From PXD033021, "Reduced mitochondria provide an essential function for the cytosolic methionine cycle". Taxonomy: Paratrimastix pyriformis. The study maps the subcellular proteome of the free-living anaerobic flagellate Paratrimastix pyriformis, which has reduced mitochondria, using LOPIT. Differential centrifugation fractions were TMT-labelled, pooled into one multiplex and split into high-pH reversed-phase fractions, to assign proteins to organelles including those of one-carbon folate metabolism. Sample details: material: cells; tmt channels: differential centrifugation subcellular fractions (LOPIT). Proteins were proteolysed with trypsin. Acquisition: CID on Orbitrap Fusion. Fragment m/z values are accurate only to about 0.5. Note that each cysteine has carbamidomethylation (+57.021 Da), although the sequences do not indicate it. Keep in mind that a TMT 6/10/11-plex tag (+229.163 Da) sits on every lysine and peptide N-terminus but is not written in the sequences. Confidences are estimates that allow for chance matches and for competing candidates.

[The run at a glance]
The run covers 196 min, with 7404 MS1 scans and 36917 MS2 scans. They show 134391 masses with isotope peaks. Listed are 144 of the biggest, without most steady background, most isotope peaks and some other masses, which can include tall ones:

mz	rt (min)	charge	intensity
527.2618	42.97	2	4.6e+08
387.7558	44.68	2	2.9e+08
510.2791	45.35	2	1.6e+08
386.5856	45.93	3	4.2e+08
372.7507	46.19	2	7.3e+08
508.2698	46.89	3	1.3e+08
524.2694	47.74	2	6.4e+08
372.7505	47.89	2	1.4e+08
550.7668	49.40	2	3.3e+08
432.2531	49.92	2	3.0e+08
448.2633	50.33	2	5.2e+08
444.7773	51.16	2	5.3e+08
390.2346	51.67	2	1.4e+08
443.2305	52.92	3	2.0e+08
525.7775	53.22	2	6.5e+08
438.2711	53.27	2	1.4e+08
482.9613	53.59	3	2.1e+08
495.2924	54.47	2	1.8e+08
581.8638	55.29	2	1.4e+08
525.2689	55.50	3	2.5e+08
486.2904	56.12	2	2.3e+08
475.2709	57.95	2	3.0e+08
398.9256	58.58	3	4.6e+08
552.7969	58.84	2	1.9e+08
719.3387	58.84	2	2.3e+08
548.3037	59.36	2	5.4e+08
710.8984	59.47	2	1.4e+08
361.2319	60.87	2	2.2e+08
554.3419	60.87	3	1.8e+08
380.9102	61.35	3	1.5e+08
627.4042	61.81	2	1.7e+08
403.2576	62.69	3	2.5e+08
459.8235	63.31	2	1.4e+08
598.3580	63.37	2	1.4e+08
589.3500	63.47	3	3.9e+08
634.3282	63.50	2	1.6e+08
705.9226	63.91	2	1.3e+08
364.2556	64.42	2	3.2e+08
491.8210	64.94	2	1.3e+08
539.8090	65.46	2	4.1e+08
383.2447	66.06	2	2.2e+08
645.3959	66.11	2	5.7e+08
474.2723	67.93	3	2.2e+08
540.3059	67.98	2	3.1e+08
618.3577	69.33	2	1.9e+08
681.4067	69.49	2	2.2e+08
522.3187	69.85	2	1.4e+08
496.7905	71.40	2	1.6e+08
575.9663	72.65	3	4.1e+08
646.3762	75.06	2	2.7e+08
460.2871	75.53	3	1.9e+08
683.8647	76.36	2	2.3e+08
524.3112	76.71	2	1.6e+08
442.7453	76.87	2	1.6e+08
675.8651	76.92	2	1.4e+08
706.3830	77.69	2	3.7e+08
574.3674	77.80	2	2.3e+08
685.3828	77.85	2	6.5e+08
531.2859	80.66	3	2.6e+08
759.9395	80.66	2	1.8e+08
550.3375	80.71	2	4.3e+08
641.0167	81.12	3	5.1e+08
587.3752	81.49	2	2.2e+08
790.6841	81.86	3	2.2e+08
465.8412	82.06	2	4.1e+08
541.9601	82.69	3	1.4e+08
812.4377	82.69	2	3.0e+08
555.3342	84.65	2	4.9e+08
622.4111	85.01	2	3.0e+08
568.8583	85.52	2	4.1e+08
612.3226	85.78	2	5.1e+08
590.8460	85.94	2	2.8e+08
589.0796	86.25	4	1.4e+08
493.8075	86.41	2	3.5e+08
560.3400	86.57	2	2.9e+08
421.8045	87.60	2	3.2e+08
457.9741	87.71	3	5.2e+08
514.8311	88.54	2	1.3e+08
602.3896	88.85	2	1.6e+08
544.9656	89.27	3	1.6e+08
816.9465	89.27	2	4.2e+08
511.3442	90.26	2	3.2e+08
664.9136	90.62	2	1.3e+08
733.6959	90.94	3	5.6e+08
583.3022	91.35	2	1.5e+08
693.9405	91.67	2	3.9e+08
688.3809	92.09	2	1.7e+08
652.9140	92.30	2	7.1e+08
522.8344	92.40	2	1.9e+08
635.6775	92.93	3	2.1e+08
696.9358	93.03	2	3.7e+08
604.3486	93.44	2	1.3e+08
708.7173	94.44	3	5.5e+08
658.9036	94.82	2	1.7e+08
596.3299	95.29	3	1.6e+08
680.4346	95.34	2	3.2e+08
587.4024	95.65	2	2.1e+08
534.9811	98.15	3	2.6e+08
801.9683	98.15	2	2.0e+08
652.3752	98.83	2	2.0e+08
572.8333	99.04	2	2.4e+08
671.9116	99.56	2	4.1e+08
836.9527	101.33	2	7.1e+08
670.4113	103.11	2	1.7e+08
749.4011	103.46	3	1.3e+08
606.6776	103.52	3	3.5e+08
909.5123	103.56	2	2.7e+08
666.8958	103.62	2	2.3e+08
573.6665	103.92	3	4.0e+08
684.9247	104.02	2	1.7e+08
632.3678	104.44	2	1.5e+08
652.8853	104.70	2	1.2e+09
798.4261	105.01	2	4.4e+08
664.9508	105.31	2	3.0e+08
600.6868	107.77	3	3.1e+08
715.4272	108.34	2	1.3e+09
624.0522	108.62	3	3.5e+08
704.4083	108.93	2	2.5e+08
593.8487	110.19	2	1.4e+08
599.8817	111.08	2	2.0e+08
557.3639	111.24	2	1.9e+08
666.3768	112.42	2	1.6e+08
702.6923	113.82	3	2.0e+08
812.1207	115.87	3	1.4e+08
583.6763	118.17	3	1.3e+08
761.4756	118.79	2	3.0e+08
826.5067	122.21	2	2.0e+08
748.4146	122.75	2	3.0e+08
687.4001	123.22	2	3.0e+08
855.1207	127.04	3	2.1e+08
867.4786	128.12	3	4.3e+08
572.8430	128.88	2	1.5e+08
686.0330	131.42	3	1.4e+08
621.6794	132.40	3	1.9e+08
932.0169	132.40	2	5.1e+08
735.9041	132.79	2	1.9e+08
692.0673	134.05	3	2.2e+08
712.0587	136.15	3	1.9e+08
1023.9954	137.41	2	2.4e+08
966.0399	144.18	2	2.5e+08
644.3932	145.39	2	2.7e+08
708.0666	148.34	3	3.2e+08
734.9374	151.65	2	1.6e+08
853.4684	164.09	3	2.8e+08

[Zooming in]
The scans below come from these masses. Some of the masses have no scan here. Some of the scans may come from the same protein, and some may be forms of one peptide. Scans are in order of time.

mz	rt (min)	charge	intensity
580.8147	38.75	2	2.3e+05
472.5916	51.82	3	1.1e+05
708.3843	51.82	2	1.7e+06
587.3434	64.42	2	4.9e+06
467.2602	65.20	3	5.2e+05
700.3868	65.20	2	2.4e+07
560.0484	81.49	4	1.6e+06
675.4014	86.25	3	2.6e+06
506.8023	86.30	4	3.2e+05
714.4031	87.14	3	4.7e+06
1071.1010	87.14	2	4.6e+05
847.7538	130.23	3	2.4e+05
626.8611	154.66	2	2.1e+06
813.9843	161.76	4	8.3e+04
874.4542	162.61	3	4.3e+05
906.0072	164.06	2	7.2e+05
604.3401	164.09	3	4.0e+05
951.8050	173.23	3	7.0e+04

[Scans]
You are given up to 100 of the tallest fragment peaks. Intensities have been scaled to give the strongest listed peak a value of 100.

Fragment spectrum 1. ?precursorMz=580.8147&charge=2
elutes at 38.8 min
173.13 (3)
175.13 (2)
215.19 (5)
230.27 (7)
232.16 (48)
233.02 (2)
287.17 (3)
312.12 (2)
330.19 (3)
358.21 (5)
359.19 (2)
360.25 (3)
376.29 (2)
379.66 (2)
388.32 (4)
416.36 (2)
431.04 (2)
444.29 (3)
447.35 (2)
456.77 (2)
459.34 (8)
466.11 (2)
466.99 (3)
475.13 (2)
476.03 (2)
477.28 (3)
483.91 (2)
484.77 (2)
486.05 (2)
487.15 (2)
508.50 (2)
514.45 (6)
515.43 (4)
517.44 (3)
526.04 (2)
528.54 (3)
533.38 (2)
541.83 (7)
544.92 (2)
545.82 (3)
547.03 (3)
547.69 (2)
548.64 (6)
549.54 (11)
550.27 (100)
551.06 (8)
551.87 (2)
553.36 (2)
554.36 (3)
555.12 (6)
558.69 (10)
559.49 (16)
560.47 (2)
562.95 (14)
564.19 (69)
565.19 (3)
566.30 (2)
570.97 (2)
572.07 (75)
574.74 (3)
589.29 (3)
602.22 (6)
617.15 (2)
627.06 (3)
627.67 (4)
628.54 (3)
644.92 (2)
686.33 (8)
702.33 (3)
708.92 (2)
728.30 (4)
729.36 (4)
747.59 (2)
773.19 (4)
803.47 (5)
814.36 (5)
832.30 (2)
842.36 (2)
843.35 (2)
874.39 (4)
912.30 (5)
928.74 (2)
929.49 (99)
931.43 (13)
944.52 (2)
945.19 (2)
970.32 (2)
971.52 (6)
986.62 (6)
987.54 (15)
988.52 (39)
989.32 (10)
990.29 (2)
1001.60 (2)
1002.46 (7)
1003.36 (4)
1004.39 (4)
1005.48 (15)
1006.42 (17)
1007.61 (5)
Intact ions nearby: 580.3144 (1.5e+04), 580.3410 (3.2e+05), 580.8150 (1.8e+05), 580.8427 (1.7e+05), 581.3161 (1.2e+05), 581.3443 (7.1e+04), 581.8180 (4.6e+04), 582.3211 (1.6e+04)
Top candidate: GTALNQDGR
Estimated probability: 0.99
Alternative assignments: none
Source protein: Narbonolide/10-deoxymethynolide synthase PikA1 (PAPYR_8948, A0ABQ8U9J5)
Annotated peaks: y1 (175.13); y2 (232.16); b1 (287.17); y3-17 (330.19); a2 (360.25); b2 (388.32); b3 (459.34); b4-18 (554.36); parent-18^2 (572.07); y5 (589.29); b5 (686.33); y6 (702.33); b6 (814.36); y8 (874.39); b7 (929.49); b8 (986.62)

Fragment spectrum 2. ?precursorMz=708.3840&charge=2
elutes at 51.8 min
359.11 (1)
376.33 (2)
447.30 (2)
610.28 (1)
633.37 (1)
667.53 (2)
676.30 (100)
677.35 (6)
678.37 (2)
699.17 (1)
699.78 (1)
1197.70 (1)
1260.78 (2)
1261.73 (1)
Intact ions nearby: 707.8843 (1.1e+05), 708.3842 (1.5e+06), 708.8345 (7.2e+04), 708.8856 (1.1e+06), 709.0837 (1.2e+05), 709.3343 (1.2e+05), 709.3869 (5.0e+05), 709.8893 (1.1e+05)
Top candidate: EM[Oxidation]TAQYAK
Estimated probability: 0.90
Alternative assignments: none
Source protein: Narbonolide/10-deoxymethynolide synthase PikA1 (PAPYR_8948, A0ABQ8U9J5)
Annotated peaks: y1 (376.33); y2 (447.30); y3 (610.28)

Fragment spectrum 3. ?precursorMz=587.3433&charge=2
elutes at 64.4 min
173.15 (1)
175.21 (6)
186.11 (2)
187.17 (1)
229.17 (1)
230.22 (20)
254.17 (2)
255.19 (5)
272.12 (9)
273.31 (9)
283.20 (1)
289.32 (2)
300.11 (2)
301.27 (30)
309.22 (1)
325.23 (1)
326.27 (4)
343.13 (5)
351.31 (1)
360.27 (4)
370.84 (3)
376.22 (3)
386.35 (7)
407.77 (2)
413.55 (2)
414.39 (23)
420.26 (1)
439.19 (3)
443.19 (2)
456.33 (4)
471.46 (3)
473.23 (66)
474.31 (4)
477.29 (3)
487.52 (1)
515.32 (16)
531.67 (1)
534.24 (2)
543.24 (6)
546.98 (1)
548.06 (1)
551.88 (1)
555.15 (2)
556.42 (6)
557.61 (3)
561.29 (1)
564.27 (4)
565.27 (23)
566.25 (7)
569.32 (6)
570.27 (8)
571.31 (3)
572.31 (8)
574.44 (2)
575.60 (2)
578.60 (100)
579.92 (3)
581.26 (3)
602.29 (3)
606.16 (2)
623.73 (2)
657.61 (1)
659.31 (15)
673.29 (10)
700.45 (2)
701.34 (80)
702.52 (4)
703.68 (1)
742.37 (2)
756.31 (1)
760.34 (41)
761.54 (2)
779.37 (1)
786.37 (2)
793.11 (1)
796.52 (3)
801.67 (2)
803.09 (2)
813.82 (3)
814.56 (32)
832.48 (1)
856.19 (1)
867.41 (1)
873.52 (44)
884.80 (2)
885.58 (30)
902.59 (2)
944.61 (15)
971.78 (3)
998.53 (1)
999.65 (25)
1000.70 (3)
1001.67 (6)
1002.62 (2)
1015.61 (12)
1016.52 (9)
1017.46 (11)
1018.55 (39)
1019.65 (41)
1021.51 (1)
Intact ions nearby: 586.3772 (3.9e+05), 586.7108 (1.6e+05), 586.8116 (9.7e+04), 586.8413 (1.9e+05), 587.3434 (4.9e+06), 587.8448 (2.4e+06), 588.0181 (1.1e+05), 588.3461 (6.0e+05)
Top candidate: AITGELANR
Estimated probability: 0.99
Alternative assignments: none
Source protein: Narbonolide/10-deoxymethynolide synthase PikA1 (PAPYR_8948, A0ABQ8U9J5)
Annotated peaks: y1 (175.21); y2-17 (272.12); y2 (289.32); b1 (301.27); y3-17 (343.13); y3 (360.27); a2 (386.35); b2 (414.39); y4-17 (456.33); y4 (473.23); y4 iso1 (474.31); b3 (515.32); b4 (572.31); parent-18^2 (578.60); y5 (602.29); y6 (659.31); b5 (701.34); b5 iso1 (702.52); y7 (760.34); y7 iso1 (761.54); b6-18 (796.52); b6 (814.56); y8 (873.52); b7 (885.58); b8 (999.65); b8 iso1 (1000.70)

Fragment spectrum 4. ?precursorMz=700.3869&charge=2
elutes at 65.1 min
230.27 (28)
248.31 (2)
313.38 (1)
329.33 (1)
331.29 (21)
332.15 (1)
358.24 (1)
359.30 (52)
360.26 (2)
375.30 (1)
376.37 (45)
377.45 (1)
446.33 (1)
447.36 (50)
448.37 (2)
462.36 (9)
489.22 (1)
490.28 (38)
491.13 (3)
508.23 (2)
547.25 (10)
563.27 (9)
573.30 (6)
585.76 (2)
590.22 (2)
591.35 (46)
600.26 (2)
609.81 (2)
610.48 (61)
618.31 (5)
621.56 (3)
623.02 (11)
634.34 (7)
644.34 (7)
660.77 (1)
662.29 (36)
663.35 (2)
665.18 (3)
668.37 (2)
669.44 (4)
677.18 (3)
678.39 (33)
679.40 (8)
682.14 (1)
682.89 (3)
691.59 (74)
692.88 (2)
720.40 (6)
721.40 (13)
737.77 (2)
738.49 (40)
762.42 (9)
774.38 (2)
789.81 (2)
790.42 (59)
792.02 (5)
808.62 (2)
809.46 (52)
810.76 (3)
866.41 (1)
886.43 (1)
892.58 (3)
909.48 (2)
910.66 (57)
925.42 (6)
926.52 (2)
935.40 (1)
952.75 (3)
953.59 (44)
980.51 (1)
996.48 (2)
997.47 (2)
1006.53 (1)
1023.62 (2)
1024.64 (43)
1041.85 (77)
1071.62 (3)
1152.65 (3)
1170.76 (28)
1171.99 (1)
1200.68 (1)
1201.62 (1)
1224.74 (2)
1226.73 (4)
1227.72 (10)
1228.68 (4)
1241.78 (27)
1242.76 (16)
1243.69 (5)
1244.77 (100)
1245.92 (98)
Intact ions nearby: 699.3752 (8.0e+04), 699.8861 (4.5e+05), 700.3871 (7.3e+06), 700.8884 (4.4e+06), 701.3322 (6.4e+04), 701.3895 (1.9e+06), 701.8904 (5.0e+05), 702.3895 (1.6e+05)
Against scan 2, this peptide measures about 15.99 Da lighter. The peaks in common include scan 2's y1, y2 and y3.
Top candidate: EMTAQYAK
Estimated probability: 0.99
Alternative assignments: none
Source protein: Narbonolide/10-deoxymethynolide synthase PikA1 (PAPYR_8948, A0ABQ8U9J5)
Annotated peaks: a1 (331.29); b1 (359.30); b1 iso1 (360.26); y1 (376.37); y1 iso1 (377.45); y2 (447.36); y2 iso1 (448.37); a2 (462.36); b2 (490.28); b2 iso1 (491.13); a3 (563.27); b3-18 (573.30); b3 (591.35); y3 (610.48); a4 (634.34); b4-18 (644.34); b4 (662.29); b4 iso1 (663.35); parent-18^2 (691.59); y4-17 (721.40); y4 (738.49); a5 (762.42); b5 (790.42); y5 (809.46); y6-18 (892.58); y6 (910.66); b6 (953.59); y7-18 (1023.62); b7 (1024.64)

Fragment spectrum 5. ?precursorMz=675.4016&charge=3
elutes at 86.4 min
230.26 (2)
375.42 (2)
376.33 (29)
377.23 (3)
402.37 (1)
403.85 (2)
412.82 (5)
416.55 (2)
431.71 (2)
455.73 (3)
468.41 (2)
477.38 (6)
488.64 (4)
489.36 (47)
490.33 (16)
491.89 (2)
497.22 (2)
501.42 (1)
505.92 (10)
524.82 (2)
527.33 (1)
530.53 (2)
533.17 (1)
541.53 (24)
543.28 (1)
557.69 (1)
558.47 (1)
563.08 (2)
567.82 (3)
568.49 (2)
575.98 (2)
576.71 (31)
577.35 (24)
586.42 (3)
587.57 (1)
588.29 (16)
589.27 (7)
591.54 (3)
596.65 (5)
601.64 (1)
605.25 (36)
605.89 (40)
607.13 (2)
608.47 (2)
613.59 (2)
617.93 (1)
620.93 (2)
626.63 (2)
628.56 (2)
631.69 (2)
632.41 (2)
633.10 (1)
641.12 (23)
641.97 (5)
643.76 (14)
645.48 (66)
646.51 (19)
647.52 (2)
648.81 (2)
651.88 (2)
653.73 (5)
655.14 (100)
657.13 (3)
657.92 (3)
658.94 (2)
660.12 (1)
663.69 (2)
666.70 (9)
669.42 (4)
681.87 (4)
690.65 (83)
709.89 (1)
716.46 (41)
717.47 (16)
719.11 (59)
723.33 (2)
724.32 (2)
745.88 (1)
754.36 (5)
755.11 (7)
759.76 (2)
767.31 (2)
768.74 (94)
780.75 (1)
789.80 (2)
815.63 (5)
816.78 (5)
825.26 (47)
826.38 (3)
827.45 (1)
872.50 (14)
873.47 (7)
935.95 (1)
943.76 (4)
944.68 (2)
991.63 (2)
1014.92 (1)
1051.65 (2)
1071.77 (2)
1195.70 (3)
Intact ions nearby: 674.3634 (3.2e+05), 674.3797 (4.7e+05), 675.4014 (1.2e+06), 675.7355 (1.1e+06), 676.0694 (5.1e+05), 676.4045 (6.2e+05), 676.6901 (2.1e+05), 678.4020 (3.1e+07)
Top candidate: SVIGHTEGAAGVAGVIK
Estimated probability: 0.99
Alternative assignments: none
Source protein: Narbonolide/10-deoxymethynolide synthase PikA1 (PAPYR_8948, A0ABQ8U9J5)
Annotated peaks: y1 (376.33); y1 iso1 (377.23); b6^2 (412.82); b7^2 (477.38); y2 (489.36); y2 iso1 (490.33); b8^2 (505.92); b9^2 (541.53); b10^2 (576.71); b4 (586.42); b4 iso1 (587.57); y3 (588.29); y3 iso1 (589.27); b11^2 (605.25); y4 (645.48); y4 iso1 (646.51); b12^2 (655.14); b13^2 (690.65); y5 (716.46); y5 iso1 (717.47); b14^2 (719.11); b5 (723.33); b15^2 (768.74); y6 (815.63); b16^2 (825.26); y7 (872.50); y7 iso1 (873.47); y8 (943.76); y8 iso1 (944.68)

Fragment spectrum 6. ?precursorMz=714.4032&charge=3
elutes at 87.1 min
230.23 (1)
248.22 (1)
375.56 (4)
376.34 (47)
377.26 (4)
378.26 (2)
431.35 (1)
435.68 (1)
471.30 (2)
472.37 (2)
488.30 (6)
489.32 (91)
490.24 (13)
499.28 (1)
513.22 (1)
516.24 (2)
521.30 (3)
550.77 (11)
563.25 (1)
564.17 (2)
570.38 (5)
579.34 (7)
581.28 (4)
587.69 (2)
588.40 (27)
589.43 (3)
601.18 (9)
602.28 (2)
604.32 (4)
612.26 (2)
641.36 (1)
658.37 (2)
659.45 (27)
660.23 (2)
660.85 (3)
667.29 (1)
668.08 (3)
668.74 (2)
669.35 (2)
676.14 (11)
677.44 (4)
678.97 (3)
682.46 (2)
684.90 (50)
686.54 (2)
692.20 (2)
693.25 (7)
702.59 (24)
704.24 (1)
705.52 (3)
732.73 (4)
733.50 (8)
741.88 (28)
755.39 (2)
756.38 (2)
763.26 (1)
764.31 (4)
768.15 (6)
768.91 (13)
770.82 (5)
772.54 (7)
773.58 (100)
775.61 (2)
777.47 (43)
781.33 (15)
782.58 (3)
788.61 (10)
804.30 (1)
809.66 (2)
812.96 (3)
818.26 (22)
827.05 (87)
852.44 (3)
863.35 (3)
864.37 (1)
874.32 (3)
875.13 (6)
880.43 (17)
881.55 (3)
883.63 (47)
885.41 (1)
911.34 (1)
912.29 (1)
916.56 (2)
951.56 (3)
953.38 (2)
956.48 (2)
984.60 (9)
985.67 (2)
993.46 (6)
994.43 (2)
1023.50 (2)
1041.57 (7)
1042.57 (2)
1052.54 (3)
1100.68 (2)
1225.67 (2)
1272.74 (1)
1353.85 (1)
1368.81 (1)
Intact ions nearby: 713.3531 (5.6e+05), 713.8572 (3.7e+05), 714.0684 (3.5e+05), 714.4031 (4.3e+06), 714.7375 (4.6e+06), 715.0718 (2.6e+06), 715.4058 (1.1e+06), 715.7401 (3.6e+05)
Top candidate: SNGLTAPNGPSQEAVIK
Estimated probability: 0.99
Alternative assignments: none
Source protein: Narbonolide/10-deoxymethynolide synthase PikA1 (PAPYR_8948, A0ABQ8U9J5)
Annotated peaks: y1 (376.34); y1 iso1 (377.26); b3 (488.30); y2 (489.32); y2 iso1 (490.24); b9^2 (521.30); y8^2 (550.77); y9^2 (579.34); y3 (588.40); y3 iso1 (589.43); b4 (601.18); b4 iso1 (602.28); b11-18^2 (604.32); y4 (659.45); y11-18^2 (676.14); b12^2 (677.44); y11^2 (684.90); b5 (702.59); b13^2 (741.88); b6-18 (755.39); b6 (773.58); b14^2 (777.47); y5 (788.61); b15^2 (827.05); b7-18 (852.44); b16^2 (883.63); y6 (916.56); b8 (984.60); b8 iso1 (985.67); b9 (1041.57); b9 iso1 (1042.57)

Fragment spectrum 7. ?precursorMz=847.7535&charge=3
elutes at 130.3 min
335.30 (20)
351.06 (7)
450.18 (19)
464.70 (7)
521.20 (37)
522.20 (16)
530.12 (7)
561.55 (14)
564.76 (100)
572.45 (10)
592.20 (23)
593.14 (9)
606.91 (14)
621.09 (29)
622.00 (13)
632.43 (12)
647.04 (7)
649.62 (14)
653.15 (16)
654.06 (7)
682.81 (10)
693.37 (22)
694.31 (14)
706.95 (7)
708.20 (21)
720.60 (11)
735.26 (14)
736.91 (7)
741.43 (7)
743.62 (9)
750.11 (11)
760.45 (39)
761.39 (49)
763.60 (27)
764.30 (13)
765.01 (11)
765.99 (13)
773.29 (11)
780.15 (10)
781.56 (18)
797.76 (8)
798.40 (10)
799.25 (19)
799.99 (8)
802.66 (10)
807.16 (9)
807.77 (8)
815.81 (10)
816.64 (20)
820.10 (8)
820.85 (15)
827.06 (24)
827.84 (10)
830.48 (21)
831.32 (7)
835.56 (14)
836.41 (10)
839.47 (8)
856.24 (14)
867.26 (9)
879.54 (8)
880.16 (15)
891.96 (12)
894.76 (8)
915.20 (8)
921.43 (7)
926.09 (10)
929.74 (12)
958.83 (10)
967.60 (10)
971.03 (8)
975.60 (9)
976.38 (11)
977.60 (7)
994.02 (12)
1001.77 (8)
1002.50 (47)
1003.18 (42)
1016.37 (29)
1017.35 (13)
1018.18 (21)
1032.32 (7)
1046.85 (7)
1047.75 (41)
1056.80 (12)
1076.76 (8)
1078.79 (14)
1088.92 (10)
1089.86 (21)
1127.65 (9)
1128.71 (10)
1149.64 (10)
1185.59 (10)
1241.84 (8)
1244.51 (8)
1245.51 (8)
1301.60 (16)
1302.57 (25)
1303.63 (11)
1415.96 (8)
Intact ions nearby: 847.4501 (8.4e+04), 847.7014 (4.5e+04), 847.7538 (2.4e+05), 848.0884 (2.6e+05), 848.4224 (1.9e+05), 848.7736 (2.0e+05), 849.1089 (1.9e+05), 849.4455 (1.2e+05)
Top candidate: FIAAQPAQALGDICYTAAN[Deamidated]CR
Estimated probability: 0.98
Alternative assignments: none
Source protein: Narbonolide/10-deoxymethynolide synthase PikA1 (PAPYR_8948, A0ABQ8U9J5)
Annotated peaks: y2 (335.30); y3 (450.18); y4 (521.20); y4 iso1 (522.20); y5 (592.20); y5 iso1 (593.14); b10^2 (621.09); b4 (632.43); b11^2 (649.62); y6 (693.37); b12^2 (706.95); y13^2 (743.62); b5 (760.45); b13^2 (763.60); b6-18 (839.47); y7 (856.24); b16^2 (975.60); b17-18^2 (1002.50); y8 (1016.37); y8 iso1 (1017.35); b9 (1127.65); y10 (1244.51); y11 (1301.60)

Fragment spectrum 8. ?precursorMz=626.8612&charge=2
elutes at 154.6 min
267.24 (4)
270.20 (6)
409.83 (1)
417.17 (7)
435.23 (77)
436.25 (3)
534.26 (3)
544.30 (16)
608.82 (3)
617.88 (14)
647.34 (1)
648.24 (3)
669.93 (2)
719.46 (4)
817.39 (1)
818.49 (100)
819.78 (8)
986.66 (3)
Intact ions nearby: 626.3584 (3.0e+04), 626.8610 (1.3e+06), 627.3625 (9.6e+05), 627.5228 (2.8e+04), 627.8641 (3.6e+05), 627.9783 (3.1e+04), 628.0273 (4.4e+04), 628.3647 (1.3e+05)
Top candidate: TFGLAVPATF
Estimated probability: 0.90
Alternative assignments: none
Source protein: Narbonolide/10-deoxymethynolide synthase PikA1 (PAPYR_8948, A0ABQ8U9J5)
Annotated peaks: y2 (267.24); y4-18 (417.17); y4 (435.23); y4 iso1 (436.25); y5 (534.26); parent-18^2 (617.88); b5 (719.46); b6 (818.49); b8 (986.66)

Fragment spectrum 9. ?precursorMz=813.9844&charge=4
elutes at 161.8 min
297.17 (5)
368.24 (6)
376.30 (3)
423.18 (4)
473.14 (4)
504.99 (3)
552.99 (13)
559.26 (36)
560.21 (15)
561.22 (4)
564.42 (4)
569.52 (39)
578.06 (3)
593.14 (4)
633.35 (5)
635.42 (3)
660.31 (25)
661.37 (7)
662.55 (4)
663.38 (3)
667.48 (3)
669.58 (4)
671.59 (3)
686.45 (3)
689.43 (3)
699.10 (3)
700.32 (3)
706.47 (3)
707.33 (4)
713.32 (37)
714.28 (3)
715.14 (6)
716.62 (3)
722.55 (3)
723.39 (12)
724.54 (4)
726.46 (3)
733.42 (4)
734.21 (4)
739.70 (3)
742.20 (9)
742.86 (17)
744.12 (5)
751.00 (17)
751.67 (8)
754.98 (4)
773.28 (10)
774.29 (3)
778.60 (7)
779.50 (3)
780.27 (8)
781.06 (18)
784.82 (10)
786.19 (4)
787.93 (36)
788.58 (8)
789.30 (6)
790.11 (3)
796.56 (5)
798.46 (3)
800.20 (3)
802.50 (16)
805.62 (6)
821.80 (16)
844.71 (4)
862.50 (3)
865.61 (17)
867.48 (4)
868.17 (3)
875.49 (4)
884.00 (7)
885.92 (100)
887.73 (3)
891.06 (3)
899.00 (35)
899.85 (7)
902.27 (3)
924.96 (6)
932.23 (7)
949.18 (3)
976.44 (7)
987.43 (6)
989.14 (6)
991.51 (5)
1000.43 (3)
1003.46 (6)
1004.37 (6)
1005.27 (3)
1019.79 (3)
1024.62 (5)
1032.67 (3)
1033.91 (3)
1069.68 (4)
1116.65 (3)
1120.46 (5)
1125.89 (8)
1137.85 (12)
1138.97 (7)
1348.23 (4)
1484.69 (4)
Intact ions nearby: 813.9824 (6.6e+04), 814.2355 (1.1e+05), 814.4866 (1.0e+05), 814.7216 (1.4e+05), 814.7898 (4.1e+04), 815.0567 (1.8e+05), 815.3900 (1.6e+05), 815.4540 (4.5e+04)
Top candidate: KLNPLLPPLDPIPAQAITELTPW[Trp->Kynurenin]PR
Estimated probability: 0.85
Alternative assignments: none
Source protein: Narbonolide/10-deoxymethynolide synthase PikA1 (PAPYR_8948, A0ABQ8U9J5)
Annotated peaks: y4 (559.26); y4 iso1 (560.21); b6^2 (569.52); y5 (660.31); y5 iso1 (661.37); b9^2 (723.39); y13^2 (742.86); y6 (773.28); y6 iso1 (774.29); b10^2 (780.27); b3-18 (796.56); b12^2 (885.92); y8 (1003.46); b5 (1024.62); b6 (1137.85); b6 iso1 (1138.97)

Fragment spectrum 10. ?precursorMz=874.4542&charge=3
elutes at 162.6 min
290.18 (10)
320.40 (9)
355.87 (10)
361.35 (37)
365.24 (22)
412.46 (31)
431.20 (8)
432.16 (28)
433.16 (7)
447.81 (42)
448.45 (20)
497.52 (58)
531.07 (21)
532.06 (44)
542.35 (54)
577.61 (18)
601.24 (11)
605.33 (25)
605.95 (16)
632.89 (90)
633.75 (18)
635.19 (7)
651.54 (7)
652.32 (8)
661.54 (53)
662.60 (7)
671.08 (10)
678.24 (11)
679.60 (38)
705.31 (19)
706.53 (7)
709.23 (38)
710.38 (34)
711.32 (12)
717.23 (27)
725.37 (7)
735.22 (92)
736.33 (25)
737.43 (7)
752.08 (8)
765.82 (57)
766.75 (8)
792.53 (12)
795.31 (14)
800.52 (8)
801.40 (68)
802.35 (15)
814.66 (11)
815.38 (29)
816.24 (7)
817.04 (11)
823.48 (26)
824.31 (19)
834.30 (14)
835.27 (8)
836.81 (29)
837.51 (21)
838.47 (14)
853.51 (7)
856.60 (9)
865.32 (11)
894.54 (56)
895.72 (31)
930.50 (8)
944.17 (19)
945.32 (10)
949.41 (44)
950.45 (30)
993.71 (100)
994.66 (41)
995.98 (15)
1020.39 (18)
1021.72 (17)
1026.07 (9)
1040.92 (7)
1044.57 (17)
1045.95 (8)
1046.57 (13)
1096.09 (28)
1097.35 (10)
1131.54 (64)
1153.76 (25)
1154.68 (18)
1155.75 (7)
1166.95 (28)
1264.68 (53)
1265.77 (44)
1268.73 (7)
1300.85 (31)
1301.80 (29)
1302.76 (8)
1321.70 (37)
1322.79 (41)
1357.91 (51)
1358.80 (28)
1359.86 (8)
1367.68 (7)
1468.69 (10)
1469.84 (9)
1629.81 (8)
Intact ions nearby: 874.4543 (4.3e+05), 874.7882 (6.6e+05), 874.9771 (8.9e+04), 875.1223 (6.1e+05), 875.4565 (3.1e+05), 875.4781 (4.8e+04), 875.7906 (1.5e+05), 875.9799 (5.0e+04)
Top candidate: AAGLPALAVCFGPFADVGM[Oxidation]VAADR
Estimated probability: 0.99
Alternative assignments: none
Source protein: Narbonolide/10-deoxymethynolide synthase PikA1 (PAPYR_8948, A0ABQ8U9J5)
Annotated peaks: y2 (290.18); y3 (361.35); y4 (432.16); y4 iso1 (433.16); b4 (542.35); y12^2 (632.89); y13^2 (661.54); y6 (678.24); b12^2 (679.60); y7 or y14^2 (735.22); b14-18^2 (792.53); b14^2 (801.40); b7 (823.48); y8 (834.30); y8 iso1 (835.27); b8 or b16^2 (894.54); b17^2 (944.17); y9 (949.41); y9 iso1 (950.45); b9 (993.71); b9 iso1 (994.66); y10 (1020.39); y20^2 (1040.92); b19^2 (1045.95); y21^2 (1097.35); b21^2 (1131.54); b10 (1153.76); b10 iso1 (1154.68); b22^2 (1166.95); y12 (1264.68); y12 iso1 (1265.77); b11 (1300.85); b11 iso1 (1301.80); y13 (1321.70); b12 (1357.91); b12 iso1 (1358.80); y14 (1468.69); y14 iso1 (1469.84)

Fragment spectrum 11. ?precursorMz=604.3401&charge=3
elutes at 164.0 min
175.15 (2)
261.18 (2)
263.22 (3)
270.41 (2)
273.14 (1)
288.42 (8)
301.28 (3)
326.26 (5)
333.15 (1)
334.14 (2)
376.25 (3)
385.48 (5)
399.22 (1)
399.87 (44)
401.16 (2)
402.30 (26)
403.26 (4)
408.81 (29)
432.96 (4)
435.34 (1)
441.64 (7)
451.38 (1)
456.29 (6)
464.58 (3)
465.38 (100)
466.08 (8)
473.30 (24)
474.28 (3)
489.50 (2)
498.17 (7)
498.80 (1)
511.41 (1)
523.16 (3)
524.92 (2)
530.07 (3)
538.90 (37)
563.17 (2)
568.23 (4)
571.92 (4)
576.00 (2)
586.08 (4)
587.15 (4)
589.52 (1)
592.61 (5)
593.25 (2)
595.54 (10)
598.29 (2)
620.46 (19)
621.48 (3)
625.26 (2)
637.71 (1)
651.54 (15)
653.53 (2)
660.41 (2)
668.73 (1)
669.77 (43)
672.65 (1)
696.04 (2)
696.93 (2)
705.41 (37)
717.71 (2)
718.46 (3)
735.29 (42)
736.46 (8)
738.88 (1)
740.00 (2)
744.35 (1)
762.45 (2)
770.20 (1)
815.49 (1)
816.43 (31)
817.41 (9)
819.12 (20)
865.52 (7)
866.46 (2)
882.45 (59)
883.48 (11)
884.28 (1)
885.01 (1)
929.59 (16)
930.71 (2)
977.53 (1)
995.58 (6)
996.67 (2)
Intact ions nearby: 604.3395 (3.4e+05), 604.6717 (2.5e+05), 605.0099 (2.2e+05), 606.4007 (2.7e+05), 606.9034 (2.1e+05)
Top candidate: AVPATFLFDFANLR
Estimated probability: 0.99
Alternative assignments: none
Source protein: Narbonolide/10-deoxymethynolide synthase PikA1 (PAPYR_8948, A0ABQ8U9J5)
Annotated peaks: y1 (175.15); y2 (288.42); b1 (301.28); y3 (402.30); y3 iso1 (403.26); b6^2 (408.81); b7^2 (465.38); y4 (473.30); y4 iso1 (474.28); b8^2 (538.90); y9^2 (571.92); y5 (620.46); y5 iso1 (621.48); b5-18 (651.54); b10^2 (669.77); b11^2 (705.41); y6-17 (718.46); y6 (735.29); y6 iso1 (736.46); b6 (816.43); b6 iso1 (817.41); b13^2 (819.12); y7 (882.45); y7 iso1 (883.48); b7 (929.59); b7 iso1 (930.71); y8 (995.58); y8 iso1 (996.67)

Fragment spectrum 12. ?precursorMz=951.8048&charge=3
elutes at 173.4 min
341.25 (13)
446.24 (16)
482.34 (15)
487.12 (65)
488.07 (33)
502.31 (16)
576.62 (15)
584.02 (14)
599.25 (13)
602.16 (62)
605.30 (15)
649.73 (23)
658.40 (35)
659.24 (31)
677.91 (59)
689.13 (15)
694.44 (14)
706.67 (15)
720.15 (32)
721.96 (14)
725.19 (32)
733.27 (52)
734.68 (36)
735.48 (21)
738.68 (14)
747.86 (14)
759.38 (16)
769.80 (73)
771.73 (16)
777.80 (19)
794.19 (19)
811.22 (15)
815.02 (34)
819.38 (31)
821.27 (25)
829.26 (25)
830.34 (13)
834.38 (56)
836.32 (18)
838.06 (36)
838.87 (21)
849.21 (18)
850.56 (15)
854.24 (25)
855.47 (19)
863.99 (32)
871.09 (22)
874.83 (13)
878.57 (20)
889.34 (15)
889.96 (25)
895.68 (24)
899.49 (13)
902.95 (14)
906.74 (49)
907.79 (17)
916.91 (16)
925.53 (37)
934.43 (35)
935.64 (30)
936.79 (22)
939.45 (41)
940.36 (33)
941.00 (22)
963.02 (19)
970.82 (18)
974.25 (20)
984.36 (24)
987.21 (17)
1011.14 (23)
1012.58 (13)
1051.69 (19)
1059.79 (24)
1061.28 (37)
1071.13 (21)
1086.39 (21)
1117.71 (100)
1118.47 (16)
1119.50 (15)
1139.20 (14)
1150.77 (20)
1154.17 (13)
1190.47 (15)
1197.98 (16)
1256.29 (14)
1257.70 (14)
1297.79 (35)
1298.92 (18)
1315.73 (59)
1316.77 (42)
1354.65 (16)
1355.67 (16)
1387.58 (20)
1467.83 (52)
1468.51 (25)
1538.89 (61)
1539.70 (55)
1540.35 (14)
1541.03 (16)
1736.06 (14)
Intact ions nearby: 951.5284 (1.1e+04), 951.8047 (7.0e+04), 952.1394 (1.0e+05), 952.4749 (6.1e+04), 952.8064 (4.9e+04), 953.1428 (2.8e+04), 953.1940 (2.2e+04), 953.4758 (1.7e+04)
Top candidate: VDQ[Deamidated]FDAPFFGIAPIEAATMDPSQR
Estimated probability: 0.90
Alternative assignments: none
Source protein: Narbonolide/10-deoxymethynolide synthase PikA1 (PAPYR_8948, A0ABQ8U9J5)
Annotated peaks: y4 (487.12); y5 (602.16); y12^2 (658.40); y6 (733.27); b12^2 (769.80); y7 (834.38); a6 (878.57); b6 (906.74); b6 iso1 (907.79); b15^2 (939.45); b18^2 (1061.28); b19-18^2 (1117.71); b8 (1150.77); b9 (1297.79); b9 iso1 (1298.92); y12 (1315.73); y12 iso1 (1316.77); b10 (1354.65); b10 iso1 (1355.67); b11 (1467.83); b12 (1538.89); b12 iso1 (1539.70)

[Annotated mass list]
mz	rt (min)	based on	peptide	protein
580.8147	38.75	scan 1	GTALNQDGR	Narbonolide/10-deoxymethynolide synthase PikA1 (A0ABQ8U9J5)
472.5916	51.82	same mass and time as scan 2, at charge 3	EM[Oxidation]TAQYAK	Narbonolide/10-deoxymethynolide synthase PikA1 (A0ABQ8U9J5)
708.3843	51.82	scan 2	EM[Oxidation]TAQYAK	Narbonolide/10-deoxymethynolide synthase PikA1 (A0ABQ8U9J5)
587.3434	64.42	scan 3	AITGELANR	Narbonolide/10-deoxymethynolide synthase PikA1 (A0ABQ8U9J5)
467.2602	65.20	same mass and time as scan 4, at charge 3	EMTAQYAK	Narbonolide/10-deoxymethynolide synthase PikA1 (A0ABQ8U9J5)
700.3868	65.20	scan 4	EMTAQYAK	Narbonolide/10-deoxymethynolide synthase PikA1 (A0ABQ8U9J5)
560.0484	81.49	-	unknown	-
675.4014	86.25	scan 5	SVIGHTEGAAGVAGVIK	Narbonolide/10-deoxymethynolide synthase PikA1 (A0ABQ8U9J5)
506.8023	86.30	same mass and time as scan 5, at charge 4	SVIGHTEGAAGVAGVIK	Narbonolide/10-deoxymethynolide synthase PikA1 (A0ABQ8U9J5)
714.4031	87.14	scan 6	SNGLTAPNGPSQEAVIK	Narbonolide/10-deoxymethynolide synthase PikA1 (A0ABQ8U9J5)
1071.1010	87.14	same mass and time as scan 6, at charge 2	SNGLTAPNGPSQEAVIK	Narbonolide/10-deoxymethynolide synthase PikA1 (A0ABQ8U9J5)
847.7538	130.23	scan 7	FIAAQPAQALGDICYTAAN[Deamidated]CR	Narbonolide/10-deoxymethynolide synthase PikA1 (A0ABQ8U9J5)
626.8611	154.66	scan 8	TFGLAVPATF	Narbonolide/10-deoxymethynolide synthase PikA1 (A0ABQ8U9J5)
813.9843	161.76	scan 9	KLNPLLPPLDPIPAQAITELTPW[Trp->Kynurenin]PR	Narbonolide/10-deoxymethynolide synthase PikA1 (A0ABQ8U9J5)
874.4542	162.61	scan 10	AAGLPALAVCFGPFADVGM[Oxidation]VAADR	Narbonolide/10-deoxymethynolide synthase PikA1 (A0ABQ8U9J5)
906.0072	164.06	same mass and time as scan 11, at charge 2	AVPATFLFDFANLR	Narbonolide/10-deoxymethynolide synthase PikA1 (A0ABQ8U9J5)
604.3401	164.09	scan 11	AVPATFLFDFANLR	Narbonolide/10-deoxymethynolide synthase PikA1 (A0ABQ8U9J5)
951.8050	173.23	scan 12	VDQ[Deamidated]FDAPFFGIAPIEAATMDPSQR	Narbonolide/10-deoxymethynolide synthase PikA1 (A0ABQ8U9J5)

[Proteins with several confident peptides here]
- Scans 1, 2, 3, 4, 5, 6, 7, 8, 9, 10, 11 and 12: 11 peptides of Narbonolide/10-deoxymethynolide synthase PikA1 (PAPYR_8948, A0ABQ8U9J5). These scans cover residues 2591-2614, 2748-2774, 2899-2922, 3095-3120, 3174-3190, 3208-3232 and 3290-3318 of its 17079 residues.